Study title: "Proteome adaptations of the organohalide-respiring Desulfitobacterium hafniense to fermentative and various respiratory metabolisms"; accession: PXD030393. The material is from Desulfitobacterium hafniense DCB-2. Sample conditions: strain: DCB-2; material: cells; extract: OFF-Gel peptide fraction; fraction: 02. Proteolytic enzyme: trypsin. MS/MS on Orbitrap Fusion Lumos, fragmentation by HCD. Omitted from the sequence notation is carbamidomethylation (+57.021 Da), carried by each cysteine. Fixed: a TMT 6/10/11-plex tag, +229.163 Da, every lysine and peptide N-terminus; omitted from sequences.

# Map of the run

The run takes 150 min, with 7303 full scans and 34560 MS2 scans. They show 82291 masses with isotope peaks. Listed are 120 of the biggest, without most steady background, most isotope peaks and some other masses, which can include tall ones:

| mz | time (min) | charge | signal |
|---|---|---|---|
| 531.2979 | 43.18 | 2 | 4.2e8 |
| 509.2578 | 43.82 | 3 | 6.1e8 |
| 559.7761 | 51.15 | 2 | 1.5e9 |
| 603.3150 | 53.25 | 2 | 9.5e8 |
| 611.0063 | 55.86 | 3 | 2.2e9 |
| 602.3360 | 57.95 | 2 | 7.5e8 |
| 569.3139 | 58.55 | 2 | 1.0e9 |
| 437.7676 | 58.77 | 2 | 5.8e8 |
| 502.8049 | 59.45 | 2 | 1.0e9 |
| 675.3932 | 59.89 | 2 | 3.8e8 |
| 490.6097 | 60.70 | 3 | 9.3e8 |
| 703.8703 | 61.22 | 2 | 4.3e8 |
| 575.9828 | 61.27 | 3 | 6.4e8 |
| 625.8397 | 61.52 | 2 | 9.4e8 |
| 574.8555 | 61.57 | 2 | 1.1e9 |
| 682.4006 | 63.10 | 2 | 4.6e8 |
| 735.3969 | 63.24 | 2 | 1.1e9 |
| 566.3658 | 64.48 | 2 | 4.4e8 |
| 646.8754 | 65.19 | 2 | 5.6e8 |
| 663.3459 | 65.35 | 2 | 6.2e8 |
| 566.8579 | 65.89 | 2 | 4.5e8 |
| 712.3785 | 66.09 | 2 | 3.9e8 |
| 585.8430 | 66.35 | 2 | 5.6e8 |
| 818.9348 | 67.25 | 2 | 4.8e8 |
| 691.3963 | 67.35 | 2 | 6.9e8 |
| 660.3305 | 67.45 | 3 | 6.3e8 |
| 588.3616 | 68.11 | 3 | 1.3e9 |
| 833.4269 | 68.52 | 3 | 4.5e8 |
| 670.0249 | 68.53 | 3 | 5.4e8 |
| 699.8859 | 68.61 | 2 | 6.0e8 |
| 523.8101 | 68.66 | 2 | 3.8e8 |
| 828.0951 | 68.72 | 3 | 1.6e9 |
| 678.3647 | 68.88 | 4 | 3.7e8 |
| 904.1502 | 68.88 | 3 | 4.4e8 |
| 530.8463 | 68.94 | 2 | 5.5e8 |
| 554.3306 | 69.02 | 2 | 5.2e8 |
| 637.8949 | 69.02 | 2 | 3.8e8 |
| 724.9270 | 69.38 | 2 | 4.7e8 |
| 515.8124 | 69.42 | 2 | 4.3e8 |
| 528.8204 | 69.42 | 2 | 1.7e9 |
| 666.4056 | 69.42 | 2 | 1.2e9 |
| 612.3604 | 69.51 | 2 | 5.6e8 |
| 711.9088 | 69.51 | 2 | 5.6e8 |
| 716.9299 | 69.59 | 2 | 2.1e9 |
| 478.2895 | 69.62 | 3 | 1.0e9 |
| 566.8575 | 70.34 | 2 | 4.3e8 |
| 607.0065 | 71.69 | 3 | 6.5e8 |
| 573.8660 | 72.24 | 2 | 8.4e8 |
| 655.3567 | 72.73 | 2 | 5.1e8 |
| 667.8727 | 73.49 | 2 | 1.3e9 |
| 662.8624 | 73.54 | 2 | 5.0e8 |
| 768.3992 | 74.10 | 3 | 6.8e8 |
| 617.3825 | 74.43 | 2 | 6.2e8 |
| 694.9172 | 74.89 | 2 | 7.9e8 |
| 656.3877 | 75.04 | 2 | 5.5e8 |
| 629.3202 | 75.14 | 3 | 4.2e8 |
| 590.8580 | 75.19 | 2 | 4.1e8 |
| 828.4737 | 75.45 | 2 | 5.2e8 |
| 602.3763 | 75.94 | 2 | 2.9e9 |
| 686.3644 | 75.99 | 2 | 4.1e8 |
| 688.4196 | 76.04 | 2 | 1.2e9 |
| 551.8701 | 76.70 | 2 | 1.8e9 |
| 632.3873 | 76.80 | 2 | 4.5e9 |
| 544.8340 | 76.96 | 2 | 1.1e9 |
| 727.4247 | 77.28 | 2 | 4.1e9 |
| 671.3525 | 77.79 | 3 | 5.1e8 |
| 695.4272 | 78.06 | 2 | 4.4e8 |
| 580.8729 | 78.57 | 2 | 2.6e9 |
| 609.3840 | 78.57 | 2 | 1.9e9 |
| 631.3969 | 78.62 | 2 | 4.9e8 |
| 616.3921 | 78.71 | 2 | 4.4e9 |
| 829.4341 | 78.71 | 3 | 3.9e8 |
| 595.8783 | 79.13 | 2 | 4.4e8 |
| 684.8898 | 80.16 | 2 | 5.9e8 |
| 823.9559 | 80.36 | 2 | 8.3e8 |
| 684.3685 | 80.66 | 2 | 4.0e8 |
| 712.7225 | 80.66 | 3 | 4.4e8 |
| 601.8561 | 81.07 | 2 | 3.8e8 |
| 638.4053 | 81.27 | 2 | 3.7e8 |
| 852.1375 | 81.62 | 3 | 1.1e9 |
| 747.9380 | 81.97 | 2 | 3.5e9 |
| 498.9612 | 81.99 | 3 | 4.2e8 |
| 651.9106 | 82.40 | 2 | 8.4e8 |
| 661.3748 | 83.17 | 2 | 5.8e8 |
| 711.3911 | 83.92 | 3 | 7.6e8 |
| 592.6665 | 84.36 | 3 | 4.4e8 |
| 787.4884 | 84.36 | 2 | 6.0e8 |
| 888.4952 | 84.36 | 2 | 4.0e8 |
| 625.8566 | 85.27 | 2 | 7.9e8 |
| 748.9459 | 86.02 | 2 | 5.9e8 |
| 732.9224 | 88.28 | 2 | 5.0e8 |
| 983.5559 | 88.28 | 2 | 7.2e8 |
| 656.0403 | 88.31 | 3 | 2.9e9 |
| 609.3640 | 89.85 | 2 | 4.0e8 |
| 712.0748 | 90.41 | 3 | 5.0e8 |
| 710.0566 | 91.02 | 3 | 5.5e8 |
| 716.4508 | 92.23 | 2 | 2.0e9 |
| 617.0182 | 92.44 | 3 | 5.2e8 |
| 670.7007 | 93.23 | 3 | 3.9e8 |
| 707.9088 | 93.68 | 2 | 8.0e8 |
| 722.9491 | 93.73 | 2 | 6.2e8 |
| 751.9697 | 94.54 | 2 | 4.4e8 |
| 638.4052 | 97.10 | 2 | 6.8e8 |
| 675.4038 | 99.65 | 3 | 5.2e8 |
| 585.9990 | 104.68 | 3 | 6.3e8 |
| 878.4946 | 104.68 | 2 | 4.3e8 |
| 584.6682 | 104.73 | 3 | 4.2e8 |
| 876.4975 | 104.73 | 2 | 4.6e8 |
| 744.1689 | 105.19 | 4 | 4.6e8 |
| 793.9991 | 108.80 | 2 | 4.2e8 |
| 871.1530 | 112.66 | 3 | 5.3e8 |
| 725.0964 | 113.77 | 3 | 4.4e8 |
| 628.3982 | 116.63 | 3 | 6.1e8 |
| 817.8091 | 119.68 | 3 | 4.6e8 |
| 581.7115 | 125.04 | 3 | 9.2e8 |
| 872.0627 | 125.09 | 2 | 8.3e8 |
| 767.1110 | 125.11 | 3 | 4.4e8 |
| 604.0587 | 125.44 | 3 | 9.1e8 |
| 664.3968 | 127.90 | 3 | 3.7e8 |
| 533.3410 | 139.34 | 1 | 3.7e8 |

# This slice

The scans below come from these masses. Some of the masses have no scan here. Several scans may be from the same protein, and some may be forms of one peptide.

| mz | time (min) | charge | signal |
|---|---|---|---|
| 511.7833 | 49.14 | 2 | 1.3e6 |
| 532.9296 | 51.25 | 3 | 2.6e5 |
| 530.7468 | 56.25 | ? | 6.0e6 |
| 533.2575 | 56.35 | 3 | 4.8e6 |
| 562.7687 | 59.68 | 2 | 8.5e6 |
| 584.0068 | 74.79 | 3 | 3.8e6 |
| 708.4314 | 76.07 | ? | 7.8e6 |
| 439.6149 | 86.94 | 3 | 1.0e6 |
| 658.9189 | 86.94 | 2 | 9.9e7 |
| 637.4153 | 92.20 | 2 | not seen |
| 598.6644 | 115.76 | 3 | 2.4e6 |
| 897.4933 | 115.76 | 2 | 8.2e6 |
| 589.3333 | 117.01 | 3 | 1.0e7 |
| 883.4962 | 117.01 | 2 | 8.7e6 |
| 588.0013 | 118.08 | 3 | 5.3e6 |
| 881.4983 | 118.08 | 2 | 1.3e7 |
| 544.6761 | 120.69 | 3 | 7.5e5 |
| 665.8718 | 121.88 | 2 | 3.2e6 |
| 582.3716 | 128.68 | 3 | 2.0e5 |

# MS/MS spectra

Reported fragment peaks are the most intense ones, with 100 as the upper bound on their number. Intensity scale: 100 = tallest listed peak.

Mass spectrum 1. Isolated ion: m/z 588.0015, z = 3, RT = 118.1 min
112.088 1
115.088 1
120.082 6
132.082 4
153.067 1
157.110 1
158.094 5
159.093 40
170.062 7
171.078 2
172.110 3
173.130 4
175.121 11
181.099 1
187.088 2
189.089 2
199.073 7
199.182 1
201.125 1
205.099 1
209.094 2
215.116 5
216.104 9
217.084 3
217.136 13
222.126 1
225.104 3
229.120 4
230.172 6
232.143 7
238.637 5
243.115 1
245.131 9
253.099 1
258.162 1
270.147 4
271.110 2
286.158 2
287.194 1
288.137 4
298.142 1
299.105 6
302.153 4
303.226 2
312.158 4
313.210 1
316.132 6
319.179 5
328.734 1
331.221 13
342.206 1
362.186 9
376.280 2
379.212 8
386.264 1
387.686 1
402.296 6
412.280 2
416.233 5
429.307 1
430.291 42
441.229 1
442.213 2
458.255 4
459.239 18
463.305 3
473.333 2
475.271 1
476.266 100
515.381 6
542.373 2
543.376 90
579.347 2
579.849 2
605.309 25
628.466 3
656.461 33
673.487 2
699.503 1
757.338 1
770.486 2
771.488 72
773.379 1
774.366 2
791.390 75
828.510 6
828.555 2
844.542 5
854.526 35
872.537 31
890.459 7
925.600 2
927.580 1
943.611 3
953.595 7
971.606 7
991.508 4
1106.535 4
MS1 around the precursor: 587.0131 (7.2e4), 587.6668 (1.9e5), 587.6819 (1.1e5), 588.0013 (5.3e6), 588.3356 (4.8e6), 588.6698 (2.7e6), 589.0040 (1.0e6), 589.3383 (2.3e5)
Peak identities: 112.088 (immonium R-NH3), 120.082 (immonium F), 157.110 (y1-H2O), 158.094 (y1-NH3), 159.093 (immonium W), 173.130 (int(TV-CO)), 175.121 (y1), 189.089 (int(DT-CO)), 199.073 (int(DT-H2O)), 201.125 (int(TV)), 205.099 (int(FG)), 215.116 (y2-NH3), 217.084 (int(DT)), 217.136 (int(PF-CO)), 229.120 (int(ID)), 230.172 (whole tag), 232.143 (y2), 238.637 (y4++), 245.131 (int(PF)), 258.162 (int(VW-CO)), 286.158 (int(VW)), 288.137 (int(WE-CO)), 302.153 (int(PFG)), 303.226 (a1), 316.132 (int(WE)), 331.221 (b1), 342.206 (int(LID)), 362.186 (y3-NH3), 379.212 (y3), 387.686 (y6-NH3++), 402.296 (a2), 412.280 (b2-H2O), 430.291 (b2), 458.255 (y4-H2O), 459.239 (y4-NH3), 476.266 (y4), 515.381 (a3), 543.376 (b3), 605.309 (y5), 628.466 (a4), 656.461 (b4), 771.488 (b5), 773.379 (y6-H2O), 774.366 (y6-NH3), 791.390 (y6), 844.542 (a6), 854.526 (b6-H2O), 872.537 (b6), 890.459 (y7), 943.611 (a7), 953.595 (b7-H2O), 971.606 (b7), 991.508 (y8), 1106.535 (y9)
Proposed peptides:
* TVLIDTVWEPFGR [confident, 99%]

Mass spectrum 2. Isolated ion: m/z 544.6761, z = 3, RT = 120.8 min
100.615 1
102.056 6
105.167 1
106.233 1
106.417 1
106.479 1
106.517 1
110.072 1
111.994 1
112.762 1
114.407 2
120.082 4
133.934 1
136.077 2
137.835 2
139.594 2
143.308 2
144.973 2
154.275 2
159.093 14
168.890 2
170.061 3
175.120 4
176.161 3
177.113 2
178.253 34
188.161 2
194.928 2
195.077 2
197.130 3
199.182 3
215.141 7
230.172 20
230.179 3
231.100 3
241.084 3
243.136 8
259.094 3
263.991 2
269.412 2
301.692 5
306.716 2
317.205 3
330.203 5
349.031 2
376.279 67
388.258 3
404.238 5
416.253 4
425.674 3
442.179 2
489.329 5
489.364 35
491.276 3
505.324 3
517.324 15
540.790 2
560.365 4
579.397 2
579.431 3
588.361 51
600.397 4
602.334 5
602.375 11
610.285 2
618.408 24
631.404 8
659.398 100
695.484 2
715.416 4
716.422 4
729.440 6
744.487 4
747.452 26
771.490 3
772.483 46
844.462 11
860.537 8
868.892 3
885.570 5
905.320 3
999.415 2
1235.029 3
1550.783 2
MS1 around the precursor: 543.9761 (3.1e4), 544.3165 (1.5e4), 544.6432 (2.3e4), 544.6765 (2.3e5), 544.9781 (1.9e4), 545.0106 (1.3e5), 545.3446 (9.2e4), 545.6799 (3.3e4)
Peak identities: 102.056 (immonium E), 215.141 (int(LE-CO)), 230.172 (whole tag), 231.100 (int(EE-CO)), 241.084 (int(EE-H2O)), 243.136 (int(LE)), 259.094 (int(EE)), 317.205 (b1), 376.279 (y1), 404.238 (b2), 489.329 (a3), 489.364 (y2), 517.324 (b3), 560.365 (a4), 588.361 (b4), 600.397 (y3-H2O), 618.408 (y3), 631.404 (a5), 659.398 (b5), 729.440 (y4-H2O), 744.487 (a6), 747.452 (y4), 772.483 (b6), 860.537 (y5), 885.570 (b7)
Proposed peptides:
* SSIAAILEEIK [confident, 99%]

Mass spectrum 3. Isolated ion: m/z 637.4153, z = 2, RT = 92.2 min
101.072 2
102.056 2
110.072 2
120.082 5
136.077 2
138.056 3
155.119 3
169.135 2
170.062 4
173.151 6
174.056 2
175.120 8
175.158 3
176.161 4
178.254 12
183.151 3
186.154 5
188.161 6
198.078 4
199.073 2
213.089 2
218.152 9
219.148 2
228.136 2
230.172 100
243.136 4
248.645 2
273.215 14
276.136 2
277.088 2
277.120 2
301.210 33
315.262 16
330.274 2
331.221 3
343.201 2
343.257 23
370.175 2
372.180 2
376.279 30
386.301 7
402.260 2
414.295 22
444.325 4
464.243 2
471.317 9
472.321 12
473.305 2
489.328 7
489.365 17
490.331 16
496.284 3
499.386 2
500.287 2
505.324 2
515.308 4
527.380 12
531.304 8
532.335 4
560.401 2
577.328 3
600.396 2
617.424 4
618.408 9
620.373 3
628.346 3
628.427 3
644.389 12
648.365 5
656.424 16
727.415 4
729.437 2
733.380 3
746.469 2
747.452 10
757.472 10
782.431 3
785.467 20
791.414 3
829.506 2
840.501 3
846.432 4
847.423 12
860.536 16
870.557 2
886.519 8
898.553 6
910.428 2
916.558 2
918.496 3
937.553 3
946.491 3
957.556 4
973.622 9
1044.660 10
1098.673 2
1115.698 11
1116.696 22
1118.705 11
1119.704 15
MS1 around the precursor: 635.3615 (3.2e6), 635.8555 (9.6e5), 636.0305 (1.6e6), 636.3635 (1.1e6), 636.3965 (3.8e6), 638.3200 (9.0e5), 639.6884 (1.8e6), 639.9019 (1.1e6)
Compared with scan 2, this peptide measures about 358.19 Da lighter. Shared peaks include that scan's y1, y2, y3, y4 and y5. Shifted by that mass: that scan's b5 to 301.210 (b1 here), b6 to 414.295 (b2 here), b7 to 527.380 (b3 here).
Peak identities: 102.056 (immonium E), 230.172 (whole tag), 273.215 (a1), 301.210 (b1), 372.180 (int(LEE)), 376.279 (y1), 386.301 (a2), 414.295 (b2), 489.365 (y2), 499.386 (a3), 527.380 (b3), 600.396 (y3-H2O), 618.408 (y3), 628.427 (a4), 656.424 (b4), 729.437 (y4-H2O), 747.452 (y4), 757.472 (a5), 785.467 (b5), 860.536 (y5), 870.557 (a6), 898.553 (b6), 973.622 (y6)
Proposed peptides:
* AILEEIK [confident, 99%]

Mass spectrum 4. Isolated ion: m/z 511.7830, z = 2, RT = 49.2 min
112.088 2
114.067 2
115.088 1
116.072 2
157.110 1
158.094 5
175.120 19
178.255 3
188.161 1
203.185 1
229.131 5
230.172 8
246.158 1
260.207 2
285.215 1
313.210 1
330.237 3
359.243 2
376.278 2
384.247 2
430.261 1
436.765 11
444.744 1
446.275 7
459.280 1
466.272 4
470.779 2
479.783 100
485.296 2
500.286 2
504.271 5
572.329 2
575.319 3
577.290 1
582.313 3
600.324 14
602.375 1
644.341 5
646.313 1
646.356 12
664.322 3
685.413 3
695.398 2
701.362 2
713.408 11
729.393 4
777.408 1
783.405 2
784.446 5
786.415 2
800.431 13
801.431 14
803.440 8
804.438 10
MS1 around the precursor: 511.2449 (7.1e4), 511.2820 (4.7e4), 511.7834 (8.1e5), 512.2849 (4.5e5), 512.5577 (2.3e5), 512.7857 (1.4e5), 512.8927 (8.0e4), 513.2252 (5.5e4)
Peak identities: 112.088 (immonium R-NH3), 157.110 (y1-H2O), 158.094 (y1-NH3), 175.120 (y1), 229.131 (y2-NH3), 230.172 (whole tag), 246.158 (y2), 359.243 (y3), 384.247 (b2-CH4SO), 446.275 (y4), 479.783 (prec-CH4SO++), 575.319 (y5), 577.290 (b3), 600.324 (b4-CH4SO), 646.313 (b4-H2O), 646.356 (y6), 664.322 (b4), 713.408 (b5-CH4SO), 777.408 (b5), 784.446 (b6-CH4SO)
Proposed peptides:
* M[+15.9949]AESLAR [confident, 99%]

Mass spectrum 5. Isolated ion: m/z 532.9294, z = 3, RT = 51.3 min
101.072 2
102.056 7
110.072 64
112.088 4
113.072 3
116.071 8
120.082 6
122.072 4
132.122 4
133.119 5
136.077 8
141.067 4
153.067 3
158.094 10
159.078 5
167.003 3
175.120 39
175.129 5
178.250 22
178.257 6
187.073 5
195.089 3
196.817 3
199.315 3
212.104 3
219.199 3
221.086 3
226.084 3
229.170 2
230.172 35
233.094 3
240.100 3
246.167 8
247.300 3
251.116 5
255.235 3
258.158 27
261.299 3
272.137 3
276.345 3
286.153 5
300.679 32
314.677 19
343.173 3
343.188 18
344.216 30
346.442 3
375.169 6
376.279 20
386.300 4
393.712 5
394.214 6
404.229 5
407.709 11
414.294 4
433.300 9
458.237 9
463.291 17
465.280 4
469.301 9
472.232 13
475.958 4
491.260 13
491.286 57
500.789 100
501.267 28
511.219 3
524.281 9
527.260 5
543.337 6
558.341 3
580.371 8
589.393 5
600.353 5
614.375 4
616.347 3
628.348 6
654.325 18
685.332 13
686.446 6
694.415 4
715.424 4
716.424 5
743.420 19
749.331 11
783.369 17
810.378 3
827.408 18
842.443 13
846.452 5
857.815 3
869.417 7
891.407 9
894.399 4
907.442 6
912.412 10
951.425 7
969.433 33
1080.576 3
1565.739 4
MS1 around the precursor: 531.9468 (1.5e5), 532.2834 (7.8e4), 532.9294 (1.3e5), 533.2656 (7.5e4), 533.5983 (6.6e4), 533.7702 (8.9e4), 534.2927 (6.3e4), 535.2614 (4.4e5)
Peak identities: 101.072 (immonium Q), 102.056 (immonium E), 110.072 (immonium H), 112.088 (immonium R-NH3), 120.082 (immonium F), 136.077 (immonium Y), 158.094 (y1-NH3), 159.078 (int(GE-CO)), 175.120 (y1), 187.073 (int(GE)), 195.089 (int(HG)), 230.172 (whole tag), 286.153 (y2-NH3), 314.677 (b3++), 343.188 (b4++), 344.216 (b1), 404.229 (y3), 407.709 (b5++), 463.291 (a2), 472.232 (b6++), 491.260 (y4), 491.286 (b2), 600.353 (a3), 628.348 (b3), 654.325 (y5), 783.369 (y6), 894.399 (y7-H2O), 912.412 (y7), 951.425 (y8-H2O), 969.433 (y8)
Proposed peptides:
* NFHGEEYSTQR [confident, 99%]

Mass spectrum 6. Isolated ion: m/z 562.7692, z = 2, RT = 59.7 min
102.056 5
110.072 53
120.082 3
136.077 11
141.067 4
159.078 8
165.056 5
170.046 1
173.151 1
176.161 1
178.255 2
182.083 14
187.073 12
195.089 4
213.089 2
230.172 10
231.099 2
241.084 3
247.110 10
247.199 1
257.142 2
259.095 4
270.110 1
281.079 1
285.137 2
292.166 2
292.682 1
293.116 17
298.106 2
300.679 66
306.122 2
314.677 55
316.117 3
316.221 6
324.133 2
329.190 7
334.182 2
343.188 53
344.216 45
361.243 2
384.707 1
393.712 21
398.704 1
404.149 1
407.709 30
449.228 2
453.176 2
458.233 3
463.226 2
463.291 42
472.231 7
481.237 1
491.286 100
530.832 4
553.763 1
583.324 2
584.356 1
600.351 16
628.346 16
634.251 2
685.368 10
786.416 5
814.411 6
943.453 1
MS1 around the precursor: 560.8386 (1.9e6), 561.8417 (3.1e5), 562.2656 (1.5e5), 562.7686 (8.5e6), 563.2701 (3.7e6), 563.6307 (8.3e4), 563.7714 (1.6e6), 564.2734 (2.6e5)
Against scan 5, the neutral mass is about 472.24 Da lighter. Recurring here: scan 5's b1, b2, b3, b4++, b5++ and b6++. Moved by the same mass: scan 5's y5 to 182.083 (y1 here).
Peak identities: 102.056 (immonium E), 110.072 (immonium H), 120.082 (immonium F), 136.077 (immonium Y), 159.078 (int(GE-CO)), 182.083 (y1), 187.073 (int(GE)), 195.089 (int(HG)), 230.172 (whole tag), 231.099 (int(EE-CO)), 241.084 (int(EE-H2O)), 257.142 (int(FH-CO)), 259.095 (int(EE)), 285.137 (int(FH)), 293.116 (y2-H2O), 298.106 (int(GEE-H2O)), 306.122 (int(HGE-H2O)), 316.117 (int(GEE)), 316.221 (a1), 324.133 (int(HGE)), 334.182 (b4-H2O++), 343.188 (b4++), 344.216 (b1), 398.704 (b5-H2O++), 407.709 (b5++), 453.176 (int(HGEE)), 463.226 (b6-H2O++), 463.291 (a2), 472.231 (b6++), 491.286 (b2), 553.763 (prec-H2O++), 600.351 (a3), 628.346 (b3), 634.251 (y5), 685.368 (b4), 786.416 (a5), 814.411 (b5), 943.453 (b6)
Proposed peptides:
* NFHGEEY [fairly confident, 95%]

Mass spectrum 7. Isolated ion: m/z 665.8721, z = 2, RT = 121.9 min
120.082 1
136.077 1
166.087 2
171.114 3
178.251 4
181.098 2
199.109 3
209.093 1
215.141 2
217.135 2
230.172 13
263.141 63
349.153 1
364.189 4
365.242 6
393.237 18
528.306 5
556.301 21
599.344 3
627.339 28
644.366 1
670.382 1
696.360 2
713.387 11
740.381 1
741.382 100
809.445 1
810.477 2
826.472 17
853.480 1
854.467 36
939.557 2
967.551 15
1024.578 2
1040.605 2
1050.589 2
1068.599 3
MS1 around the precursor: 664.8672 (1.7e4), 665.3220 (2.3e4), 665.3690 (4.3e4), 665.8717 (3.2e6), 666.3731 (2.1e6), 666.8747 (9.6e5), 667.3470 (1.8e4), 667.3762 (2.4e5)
Peak identities: 120.082 (immonium F), 136.077 (immonium Y), 166.087 (y1), 171.114 (int(TP-CO)), 181.098 (int(TP-H2O)), 199.109 (int(TP)), 215.141 (int(LT)), 230.172 (whole tag), 263.141 (y2), 349.153 (int(YAN)), 364.189 (y3), 365.242 (a1), 393.237 (b1), 528.306 (a2), 556.301 (b2), 599.344 (a3), 627.339 (b3), 713.387 (a4), 741.382 (b4), 826.472 (a5), 854.467 (b5), 939.557 (a6), 967.551 (b6), 1040.605 (a7), 1050.589 (b7-H2O), 1068.599 (b7)
Proposed peptides:
* YYANILTPF [confident, 99%]

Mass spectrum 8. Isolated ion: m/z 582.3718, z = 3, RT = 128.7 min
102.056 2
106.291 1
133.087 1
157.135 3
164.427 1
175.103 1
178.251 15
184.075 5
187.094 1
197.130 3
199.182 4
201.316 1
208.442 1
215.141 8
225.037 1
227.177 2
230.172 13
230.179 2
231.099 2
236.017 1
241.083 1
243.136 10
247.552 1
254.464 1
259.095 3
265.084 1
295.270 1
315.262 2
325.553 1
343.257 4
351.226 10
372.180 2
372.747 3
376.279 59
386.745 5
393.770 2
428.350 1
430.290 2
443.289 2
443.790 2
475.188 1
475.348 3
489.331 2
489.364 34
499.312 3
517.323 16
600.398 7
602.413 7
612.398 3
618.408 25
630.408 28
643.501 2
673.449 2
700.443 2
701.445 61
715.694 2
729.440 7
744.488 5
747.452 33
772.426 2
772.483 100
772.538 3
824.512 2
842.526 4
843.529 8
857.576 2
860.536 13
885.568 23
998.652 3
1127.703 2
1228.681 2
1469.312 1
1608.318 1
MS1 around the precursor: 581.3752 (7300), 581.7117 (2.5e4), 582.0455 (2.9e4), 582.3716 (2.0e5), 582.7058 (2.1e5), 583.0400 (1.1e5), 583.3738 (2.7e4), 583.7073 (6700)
Compared with scan 2, the neutral mass is about 113.09 Da heavier. The peaks in common include that scan's y1, y2, y3, y4 and y5. Moved by the same mass: scan 2's b1 to 430.290 (b2 here), b2 to 517.323 (b3 here), b3 to 630.408 (b4 here), b4 to 701.445 (b5 here), b5 to 772.483 (b6 here).
Peak identities: 102.056 (immonium E), 199.182 (int(IL-CO)), 215.141 (int(LE-CO)), 227.177 (int(IL)), 230.172 (whole tag), 231.099 (int(EE-CO)), 241.083 (int(EE-H2O)), 243.136 (int(LE)), 259.095 (int(EE)), 315.262 (a1), 343.257 (b1), 372.180 (int(LEE)), 376.279 (y1), 430.290 (b2), 489.331 (a3), 489.364 (y2), 499.312 (b3-H2O), 517.323 (b3), 600.398 (y3-H2O), 602.413 (a4), 612.398 (b4-H2O), 618.408 (y3), 630.408 (b4), 673.449 (a5), 701.445 (b5), 729.440 (y4-H2O), 744.488 (a6), 747.452 (y4), 772.483 (b6), 842.526 (y5-H2O), 857.576 (a7), 860.536 (y5), 885.568 (b7), 998.652 (b8), 1127.703 (b9)
Proposed peptides:
* LSSIAAILEEIK [confident, 99%]

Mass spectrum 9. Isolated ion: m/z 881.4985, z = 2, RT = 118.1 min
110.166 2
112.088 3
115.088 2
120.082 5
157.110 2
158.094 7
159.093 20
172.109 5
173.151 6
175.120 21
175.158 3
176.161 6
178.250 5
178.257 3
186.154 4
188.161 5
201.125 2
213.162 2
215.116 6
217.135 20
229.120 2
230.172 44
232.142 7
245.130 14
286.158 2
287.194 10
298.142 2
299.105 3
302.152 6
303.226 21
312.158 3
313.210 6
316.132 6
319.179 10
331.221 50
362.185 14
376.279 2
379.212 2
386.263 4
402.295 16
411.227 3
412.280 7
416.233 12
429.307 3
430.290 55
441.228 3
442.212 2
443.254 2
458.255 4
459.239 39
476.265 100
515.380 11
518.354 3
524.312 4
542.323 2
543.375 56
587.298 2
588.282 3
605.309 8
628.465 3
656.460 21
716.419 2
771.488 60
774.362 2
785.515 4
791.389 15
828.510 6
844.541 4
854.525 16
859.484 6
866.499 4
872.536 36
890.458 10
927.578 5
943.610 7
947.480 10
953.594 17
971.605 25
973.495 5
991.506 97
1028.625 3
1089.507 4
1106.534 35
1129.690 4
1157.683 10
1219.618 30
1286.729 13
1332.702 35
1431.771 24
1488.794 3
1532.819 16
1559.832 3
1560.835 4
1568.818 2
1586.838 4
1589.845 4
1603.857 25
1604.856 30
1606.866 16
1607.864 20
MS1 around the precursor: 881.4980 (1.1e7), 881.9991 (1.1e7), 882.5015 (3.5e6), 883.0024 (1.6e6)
Same neutral mass as scan 1, in a different charge state and at about the same time. The peaks in common include scan 1's y2, y3, y4, y5, y6, y7, y8 and y9.
Peak identities: 112.088 (immonium R-NH3), 120.082 (immonium F), 157.110 (y1-H2O), 158.094 (y1-NH3), 159.093 (immonium W), 175.120 (y1), 201.125 (int(TV)), 213.162 (int(VL)), 215.116 (y2-NH3), 217.135 (int(PF-CO)), 229.120 (int(ID)), 230.172 (whole tag), 232.142 (y2), 245.130 (int(PF)), 286.158 (int(VW)), 302.152 (int(PFG)), 303.226 (a1), 316.132 (int(WE)), 331.221 (b1), 362.185 (y3-NH3), 379.212 (y3), 402.295 (a2), 412.280 (b2-H2O), 430.290 (b2), 443.254 (int(LIDT)), 458.255 (y4-H2O), 459.239 (y4-NH3), 476.265 (y4), 515.380 (a3), 543.375 (b3), 587.298 (y5-H2O), 588.282 (y5-NH3), 605.309 (y5), 628.465 (a4), 656.460 (b4), 771.488 (b5), 774.362 (y6-NH3), 791.389 (y6), 844.541 (a6), 854.525 (b6-H2O), 872.536 (b6), 890.458 (y7), 943.610 (a7), 953.594 (b7-H2O), 971.605 (b7), 973.495 (y8-H2O), 991.506 (y8), 1089.507 (y9-NH3), 1106.534 (y9), 1129.690 (a8), 1157.683 (b8), 1219.618 (y10), 1286.729 (b9), 1332.702 (y11), 1431.771 (y12)
Proposed peptides:
* TVLIDTVWEPFGR [confident, 99%]

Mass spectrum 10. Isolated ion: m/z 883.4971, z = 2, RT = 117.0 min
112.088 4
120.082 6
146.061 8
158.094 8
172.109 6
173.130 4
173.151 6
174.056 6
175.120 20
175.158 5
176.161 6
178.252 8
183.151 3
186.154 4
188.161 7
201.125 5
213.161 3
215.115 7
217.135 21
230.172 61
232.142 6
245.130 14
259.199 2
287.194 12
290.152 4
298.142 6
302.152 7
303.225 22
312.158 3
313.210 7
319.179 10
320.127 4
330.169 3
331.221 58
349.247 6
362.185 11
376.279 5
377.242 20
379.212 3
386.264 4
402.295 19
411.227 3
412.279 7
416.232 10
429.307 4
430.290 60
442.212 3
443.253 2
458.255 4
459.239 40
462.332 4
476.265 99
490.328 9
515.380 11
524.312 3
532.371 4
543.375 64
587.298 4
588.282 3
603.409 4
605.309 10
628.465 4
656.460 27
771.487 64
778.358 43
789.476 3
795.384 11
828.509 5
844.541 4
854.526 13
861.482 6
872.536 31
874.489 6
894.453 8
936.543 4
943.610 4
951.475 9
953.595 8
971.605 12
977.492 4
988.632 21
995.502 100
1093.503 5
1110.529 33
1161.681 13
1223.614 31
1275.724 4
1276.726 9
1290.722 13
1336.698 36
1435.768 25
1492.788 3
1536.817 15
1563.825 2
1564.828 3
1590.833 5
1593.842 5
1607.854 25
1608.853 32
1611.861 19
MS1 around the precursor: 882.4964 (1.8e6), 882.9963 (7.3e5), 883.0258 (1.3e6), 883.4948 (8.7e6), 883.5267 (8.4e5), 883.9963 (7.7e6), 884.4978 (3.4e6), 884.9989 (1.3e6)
Relative to scan 1, this peptide measures about 4.00 Da heavier. Shared peaks include that scan's b5, b6, b7, y1, y2, y3, y4 and y5. Shifted by that mass: that scan's y6 to 795.384, y7 to 894.453, y8 to 995.502, y9 to 1110.529.
Peak identities: 112.088 (immonium R-NH3), 120.082 (immonium F), 158.094 (y1-NH3), 173.130 (int(TV-CO)), 175.120 (y1), 201.125 (int(TV)), 213.161 (int(VL)), 215.115 (y2-NH3), 217.135 (int(PF-CO)), 230.172 (whole tag), 232.142 (y2), 245.130 (int(PF)), 290.152 (int(VW[+3.9949])), 302.152 (int(PFG)), 303.225 (a1), 312.158 (int(IDT-H2O)), 320.127 (int(W[+3.9949]E)), 330.169 (int(IDT)), 331.221 (b1), 362.185 (y3-NH3), 379.212 (y3), 402.295 (a2), 412.279 (b2-H2O), 430.290 (b2), 443.253 (int(LIDT)), 458.255 (y4-H2O), 459.239 (y4-NH3), 476.265 (y4), 515.380 (a3), 543.375 (b3), 587.298 (y5-H2O), 588.282 (y5-NH3), 605.309 (y5), 628.465 (a4), 656.460 (b4), 771.487 (b5), 778.358 (y6-NH3), 795.384 (y6), 844.541 (a6), 854.526 (b6-H2O), 872.536 (b6), 874.489 (prec-H2O++), 894.453 (y7), 943.610 (a7), 953.595 (b7-H2O), 971.605 (b7), 977.492 (y8-H2O), 995.502 (y8), 1093.503 (y9-NH3), 1110.529 (y9), 1161.681 (b8), 1223.614 (y10), 1290.722 (b9), 1336.698 (y11), 1435.768 (y12)
Proposed peptides:
* TVLIDTVW[+3.9949]EPFGR [fairly confident, 90%]

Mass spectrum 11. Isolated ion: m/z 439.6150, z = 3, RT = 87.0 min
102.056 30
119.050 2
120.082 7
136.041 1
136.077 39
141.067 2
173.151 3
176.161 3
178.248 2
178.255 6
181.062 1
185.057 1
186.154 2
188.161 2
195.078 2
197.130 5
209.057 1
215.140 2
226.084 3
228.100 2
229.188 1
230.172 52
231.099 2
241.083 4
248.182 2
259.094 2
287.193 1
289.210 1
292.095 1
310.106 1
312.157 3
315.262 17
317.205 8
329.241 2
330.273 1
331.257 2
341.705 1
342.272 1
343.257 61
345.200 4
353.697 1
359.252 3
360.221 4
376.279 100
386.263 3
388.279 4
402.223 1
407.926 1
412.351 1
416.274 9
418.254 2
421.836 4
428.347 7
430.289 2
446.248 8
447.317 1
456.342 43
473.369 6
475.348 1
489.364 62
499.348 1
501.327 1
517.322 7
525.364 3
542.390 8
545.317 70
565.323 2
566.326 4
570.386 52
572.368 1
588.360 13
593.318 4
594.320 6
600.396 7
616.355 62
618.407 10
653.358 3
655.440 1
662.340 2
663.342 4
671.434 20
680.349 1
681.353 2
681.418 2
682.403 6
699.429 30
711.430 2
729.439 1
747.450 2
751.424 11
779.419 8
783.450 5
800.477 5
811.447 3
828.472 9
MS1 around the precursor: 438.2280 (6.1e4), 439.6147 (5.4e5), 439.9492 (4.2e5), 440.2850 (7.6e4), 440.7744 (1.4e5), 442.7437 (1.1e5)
Peak identities: 102.056 (immonium E), 230.172 (whole tag), 231.099 (int(EE-CO)), 241.083 (int(EE-H2O)), 259.094 (int(EE)), 315.262 (a1), 343.257 (b1), 359.252 (y1-NH3), 376.279 (y1), 428.347 (a2), 456.342 (b2), 489.364 (y2), 542.390 (a3), 570.386 (b3), 600.396 (y3-H2O), 618.407 (y3), 671.434 (a4), 681.418 (b4-H2O), 682.403 (b4-NH3), 699.429 (b4), 729.439 (y4-H2O), 747.450 (y4), 800.477 (a5), 811.447 (b5-NH3), 828.472 (b5)
Proposed peptides:
* LLNEELK [confident, 98%]

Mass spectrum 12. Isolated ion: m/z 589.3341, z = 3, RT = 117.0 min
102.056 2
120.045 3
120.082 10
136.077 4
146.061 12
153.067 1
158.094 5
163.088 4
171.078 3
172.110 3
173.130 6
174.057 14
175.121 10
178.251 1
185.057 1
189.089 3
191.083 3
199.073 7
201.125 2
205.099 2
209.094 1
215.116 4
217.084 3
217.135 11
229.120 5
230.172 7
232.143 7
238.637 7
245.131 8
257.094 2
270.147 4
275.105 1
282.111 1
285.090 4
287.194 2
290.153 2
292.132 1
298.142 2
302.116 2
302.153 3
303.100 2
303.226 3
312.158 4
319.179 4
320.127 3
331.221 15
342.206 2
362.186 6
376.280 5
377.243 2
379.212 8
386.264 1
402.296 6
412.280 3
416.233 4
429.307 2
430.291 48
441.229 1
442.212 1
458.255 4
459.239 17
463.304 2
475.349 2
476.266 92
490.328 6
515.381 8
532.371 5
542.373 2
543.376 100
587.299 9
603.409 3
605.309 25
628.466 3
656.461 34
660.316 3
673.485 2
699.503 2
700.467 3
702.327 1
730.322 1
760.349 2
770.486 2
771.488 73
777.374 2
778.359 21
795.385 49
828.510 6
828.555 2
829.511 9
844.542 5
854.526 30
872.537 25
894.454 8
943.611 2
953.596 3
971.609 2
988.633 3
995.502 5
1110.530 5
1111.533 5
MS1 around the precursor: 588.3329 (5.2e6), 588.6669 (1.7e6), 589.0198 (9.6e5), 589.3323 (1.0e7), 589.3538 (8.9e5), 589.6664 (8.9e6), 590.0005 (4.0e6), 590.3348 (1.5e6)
Same neutral mass as scan 10, in a different charge state and at about the same time. Shared peaks include scan 10's y2, y3, y4, y5, y6, y7, y8 and y9.
Peak identities: 102.056 (immonium E), 120.082 (immonium F), 158.094 (y1-NH3), 173.130 (int(TV-CO)), 175.121 (y1), 189.089 (int(DT-CO)), 199.073 (int(DT-H2O)), 201.125 (int(TV)), 205.099 (int(FG)), 215.116 (y2-NH3), 217.084 (int(DT)), 217.135 (int(PF-CO)), 229.120 (int(ID)), 230.172 (whole tag), 232.143 (y2), 238.637 (y4++), 245.131 (int(PF)), 290.153 (int(VW[+3.9949])), 292.132 (int(W[+3.9949]E-CO)), 302.116 (int(W[+3.9949]E-H2O)), 302.153 (int(PFG)), 303.226 (a1), 320.127 (int(W[+3.9949]E)), 331.221 (b1), 342.206 (int(LID)), 362.186 (y3-NH3), 379.212 (y3), 402.296 (a2), 412.280 (b2-H2O), 430.291 (b2), 458.255 (y4-H2O), 459.239 (y4-NH3), 476.266 (y4), 515.381 (a3), 543.376 (b3), 587.299 (y5-H2O), 605.309 (y5), 628.466 (a4), 656.461 (b4), 771.488 (b5), 777.374 (y6-H2O), 778.359 (y6-NH3), 795.385 (y6), 844.542 (a6), 854.526 (b6-H2O), 872.537 (b6), 894.454 (y7), 943.611 (a7), 953.596 (b7-H2O), 971.609 (b7), 995.502 (y8), 1110.530 (y9), 1111.533 (y9 iso1)
Proposed peptides:
* TVLIDTVW[+3.9949]EPFGR [fairly confident, 90%]

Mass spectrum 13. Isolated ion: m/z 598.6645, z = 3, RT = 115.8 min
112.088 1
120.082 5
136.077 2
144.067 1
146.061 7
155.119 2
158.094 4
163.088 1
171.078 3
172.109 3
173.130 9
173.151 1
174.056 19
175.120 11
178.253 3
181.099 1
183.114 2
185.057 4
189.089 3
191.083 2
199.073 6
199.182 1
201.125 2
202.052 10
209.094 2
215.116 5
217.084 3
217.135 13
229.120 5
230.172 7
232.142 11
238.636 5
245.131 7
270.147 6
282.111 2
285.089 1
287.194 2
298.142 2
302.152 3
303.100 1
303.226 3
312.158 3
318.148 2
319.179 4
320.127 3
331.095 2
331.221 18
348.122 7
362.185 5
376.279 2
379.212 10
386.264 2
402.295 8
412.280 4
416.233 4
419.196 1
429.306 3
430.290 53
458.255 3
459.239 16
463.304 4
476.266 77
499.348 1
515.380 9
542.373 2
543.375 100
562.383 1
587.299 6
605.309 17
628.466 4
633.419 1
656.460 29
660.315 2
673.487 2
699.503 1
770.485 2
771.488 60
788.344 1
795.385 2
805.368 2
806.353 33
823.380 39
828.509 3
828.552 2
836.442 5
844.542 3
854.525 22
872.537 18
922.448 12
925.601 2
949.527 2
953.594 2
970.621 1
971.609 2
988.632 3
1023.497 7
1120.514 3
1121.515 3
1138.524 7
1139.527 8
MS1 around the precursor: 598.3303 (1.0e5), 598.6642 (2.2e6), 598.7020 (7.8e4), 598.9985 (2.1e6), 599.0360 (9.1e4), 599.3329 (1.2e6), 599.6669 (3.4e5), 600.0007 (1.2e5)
Against scan 1, the neutral mass is about 31.99 Da heavier. Shared peaks include that scan's b6, b7, y1, y2, y3, y4, y4++ and y5. Shifted by that mass: scan 1's y6 to 823.380, y7 to 922.448, y8 to 1023.497, y9 to 1138.524.
Peak identities: 112.088 (immonium R-NH3), 120.082 (immonium F), 158.094 (y1-NH3), 173.130 (int(TV-CO)), 175.120 (y1), 183.114 (int(TV-H2O)), 189.089 (int(DT-CO)), 199.073 (int(DT-H2O)), 201.125 (int(TV)), 215.116 (y2-NH3), 217.084 (int(DT)), 217.135 (int(PF-CO)), 229.120 (int(ID)), 230.172 (whole tag), 232.142 (y2), 238.636 (y4++), 245.131 (int(PF)), 302.152 (int(PFG)), 303.226 (a1), 318.148 (int(VW[+31.9898])), 320.127 (int(W[+31.9898]E-CO)), 331.221 (b1), 348.122 (int(W[+31.9898]E)), 362.185 (y3-NH3), 379.212 (y3), 402.295 (a2), 412.280 (b2-H2O), 419.196 (int(TVW[+31.9898])), 430.290 (b2), 458.255 (y4-H2O), 459.239 (y4-NH3), 476.266 (y4), 515.380 (a3), 543.375 (b3), 587.299 (y5-H2O), 605.309 (y5), 628.466 (a4), 656.460 (b4), 771.488 (b5), 805.368 (y6-H2O), 806.353 (y6-NH3), 823.380 (y6), 844.542 (a6), 854.525 (b6-H2O), 872.537 (b6), 922.448 (y7), 953.594 (b7-H2O), 971.609 (b7), 1023.497 (y8), 1120.514 (y9-H2O), 1121.515 (y9-H2O iso1), 1138.524 (y9), 1139.527 (y9 iso1)
Proposed peptides:
* TVLIDTVW[+31.9898]EPFGR [fairly confident, 90%]

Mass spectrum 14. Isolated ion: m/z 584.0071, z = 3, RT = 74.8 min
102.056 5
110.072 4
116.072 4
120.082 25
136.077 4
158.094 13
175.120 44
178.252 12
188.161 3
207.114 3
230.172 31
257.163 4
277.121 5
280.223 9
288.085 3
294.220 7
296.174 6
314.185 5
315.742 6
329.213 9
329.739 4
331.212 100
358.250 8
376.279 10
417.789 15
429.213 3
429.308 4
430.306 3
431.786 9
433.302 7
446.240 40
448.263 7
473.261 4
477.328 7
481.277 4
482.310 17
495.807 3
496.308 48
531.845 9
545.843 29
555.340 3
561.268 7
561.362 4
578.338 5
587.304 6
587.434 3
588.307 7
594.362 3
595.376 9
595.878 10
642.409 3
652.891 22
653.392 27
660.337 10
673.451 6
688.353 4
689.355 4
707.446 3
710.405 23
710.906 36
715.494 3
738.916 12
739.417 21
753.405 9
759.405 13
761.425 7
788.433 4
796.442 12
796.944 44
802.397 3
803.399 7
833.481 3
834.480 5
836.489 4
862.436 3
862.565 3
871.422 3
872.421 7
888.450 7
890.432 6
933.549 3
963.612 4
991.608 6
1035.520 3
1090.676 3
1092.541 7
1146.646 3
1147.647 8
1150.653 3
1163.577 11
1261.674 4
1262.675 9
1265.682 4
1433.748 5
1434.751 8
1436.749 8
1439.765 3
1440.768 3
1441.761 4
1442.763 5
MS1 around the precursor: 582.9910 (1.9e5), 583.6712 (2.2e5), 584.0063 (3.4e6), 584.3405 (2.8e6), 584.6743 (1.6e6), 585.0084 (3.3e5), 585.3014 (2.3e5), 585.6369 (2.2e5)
Peak identities: 102.056 (immonium E), 120.082 (immonium F), 158.094 (y1-NH3), 175.120 (y1), 230.172 (whole tag), 257.163 (y2-NH3), 277.121 (int(FE)), 288.085 (int(DDG)), 294.220 (b1++), 314.185 (y3-NH3), 329.739 (b2++), 331.212 (y3), 358.250 (b3++), 429.213 (y4-NH3), 431.786 (b4++), 446.240 (y4), 496.308 (b5++), 545.843 (b6++), 561.268 (y5), 587.434 (b1), 595.376 (b7++), 595.878 (b7++ iso1), 652.891 (b8++), 653.392 (b8++ iso1), 660.337 (y6), 710.405 (b9++), 710.906 (b9++ iso1), 715.494 (b3), 738.916 (b10++), 739.417 (b10++ iso1), 759.405 (y7), 862.565 (b4), 871.422 (y8-NH3), 888.450 (y8), 963.612 (a5), 991.608 (b5), 1035.520 (y9), 1090.676 (b6), 1092.541 (y10), 1163.577 (y11)
Proposed peptides:
* KAGFEVVDDGVR [confident, 99%]

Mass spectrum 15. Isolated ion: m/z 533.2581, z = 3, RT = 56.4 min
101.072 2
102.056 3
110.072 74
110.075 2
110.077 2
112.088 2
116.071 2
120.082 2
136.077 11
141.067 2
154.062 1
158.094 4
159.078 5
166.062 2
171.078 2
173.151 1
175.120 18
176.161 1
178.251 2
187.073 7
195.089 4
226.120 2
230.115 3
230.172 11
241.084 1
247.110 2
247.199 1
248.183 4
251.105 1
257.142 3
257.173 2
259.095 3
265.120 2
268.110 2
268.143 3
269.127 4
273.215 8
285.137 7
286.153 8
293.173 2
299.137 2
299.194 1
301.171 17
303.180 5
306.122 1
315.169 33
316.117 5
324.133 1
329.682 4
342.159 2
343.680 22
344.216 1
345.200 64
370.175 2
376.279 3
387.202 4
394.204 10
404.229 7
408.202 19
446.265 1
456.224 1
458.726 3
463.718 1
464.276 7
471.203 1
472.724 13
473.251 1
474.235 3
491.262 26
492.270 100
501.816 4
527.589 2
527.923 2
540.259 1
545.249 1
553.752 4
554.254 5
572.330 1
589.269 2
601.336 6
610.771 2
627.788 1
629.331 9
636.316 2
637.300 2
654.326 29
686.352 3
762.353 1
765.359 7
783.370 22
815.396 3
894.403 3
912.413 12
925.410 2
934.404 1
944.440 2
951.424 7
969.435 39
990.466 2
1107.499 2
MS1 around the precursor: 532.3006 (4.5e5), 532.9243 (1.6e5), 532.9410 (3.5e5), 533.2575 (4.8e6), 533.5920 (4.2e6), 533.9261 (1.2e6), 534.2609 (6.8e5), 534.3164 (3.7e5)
Compared with scan 5, the neutral mass is about 0.99 Da heavier. The peaks in common include scan 5's y1, y3, y4, y5, y6, y7 and y8. Moved by the same mass, divided by the ion's charge: scan 5's b1 to 345.200, b2 to 492.270, b3 to 629.331, b3++ to 315.169, b4++ to 343.680.
Peak identities: 101.072 (immonium Q), 102.056 (immonium E), 110.072 (immonium H), 112.088 (immonium R-NH3), 120.082 (immonium F), 136.077 (immonium Y), 158.094 (y1-NH3), 159.078 (int(GE-CO)), 175.120 (y1), 187.073 (int(GE)), 195.089 (int(HG)), 230.115 (int(TQ)), 230.172 (whole tag), 241.084 (int(EE-H2O)), 251.105 (int(YS)), 257.142 (int(FH-CO)), 259.095 (int(EE)), 285.137 (int(FH)), 286.153 (y2-NH3), 303.180 (y2), 306.122 (int(HGE-H2O)), 315.169 (b3++), 316.117 (int(GEE)), 324.133 (int(HGE)), 342.159 (int(FHG)), 343.680 (b4++), 345.200 (b1), 387.202 (y3-NH3), 404.229 (y3), 408.202 (b5++), 463.718 (b6-H2O++), 464.276 (a2), 471.203 (int(FHGE)), 472.724 (b6++), 473.251 (y4-H2O), 474.235 (y4-NH3), 491.262 (y4), 492.270 (b2), 545.249 (b7-H2O++), 553.752 (y9++), 554.254 (b7++), 601.336 (a3), 629.331 (b3), 636.316 (y5-H2O), 637.300 (y5-NH3), 654.326 (y5), 686.352 (b4), 765.359 (y6-H2O), 783.370 (y6), 815.396 (b5), 894.403 (y7-H2O), 912.413 (y7), 944.440 (b6), 951.424 (y8-H2O), 969.435 (y8), 1107.499 (b7)
Proposed peptides:
* N[+0.9840]FHGEEYSTQR [confident, 99%]

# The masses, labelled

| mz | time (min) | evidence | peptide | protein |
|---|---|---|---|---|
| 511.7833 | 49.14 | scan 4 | M[+15.9949]AESLAR | Beta-lactamase domain protein (B8G130) |
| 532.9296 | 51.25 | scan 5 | NFHGEEYSTQR | Beta-lactamase domain protein (B8G130) |
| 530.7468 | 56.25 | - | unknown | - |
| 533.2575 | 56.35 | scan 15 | N[+0.9840]FHGEEYSTQR | Beta-lactamase domain protein (B8G130) |
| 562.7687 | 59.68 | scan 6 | NFHGEEY | Beta-lactamase domain protein (B8G130) |
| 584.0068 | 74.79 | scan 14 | KAGFEVVDDGVR | Beta-lactamase domain protein (B8G130) |
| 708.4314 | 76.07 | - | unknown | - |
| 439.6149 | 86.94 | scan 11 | LLNEELK | Beta-lactamase domain protein (B8G130) |
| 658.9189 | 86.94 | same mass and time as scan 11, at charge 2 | LLNEELK | Beta-lactamase domain protein (B8G130) |
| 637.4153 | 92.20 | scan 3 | AILEEIK | Beta-lactamase domain protein (B8G130) |
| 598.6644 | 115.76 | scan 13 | TVLIDTVW[+31.9898]EPFGR | Beta-lactamase domain protein (B8G130) |
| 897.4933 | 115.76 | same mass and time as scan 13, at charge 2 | TVLIDTVW[+31.9898]EPFGR | Beta-lactamase domain protein (B8G130) |
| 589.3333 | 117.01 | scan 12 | TVLIDTVW[+3.9949]EPFGR | Beta-lactamase domain protein (B8G130) |
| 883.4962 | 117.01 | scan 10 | TVLIDTVW[+3.9949]EPFGR | Beta-lactamase domain protein (B8G130) |
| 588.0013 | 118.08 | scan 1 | TVLIDTVWEPFGR | Beta-lactamase domain protein (B8G130) |
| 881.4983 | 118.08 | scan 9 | TVLIDTVWEPFGR | Beta-lactamase domain protein (B8G130) |
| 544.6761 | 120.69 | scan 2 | SSIAAILEEIK | Beta-lactamase domain protein (B8G130) |
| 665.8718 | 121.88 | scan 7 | YYANILTPF | Beta-lactamase domain protein (B8G130) |
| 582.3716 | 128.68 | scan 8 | LSSIAAILEEIK | Beta-lactamase domain protein (B8G130) |

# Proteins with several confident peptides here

- Scans 1, 2, 3, 4, 5, 6, 7, 8, 9, 10, 11, 12, 13, 14 and 15: 10 peptides of Beta-lactamase domain protein (Dhaf_1187, B8G130). These scans cover residues 21-31, 45-57, 192-200, 266-272, 318-329 and 353-371 of its 396 residues.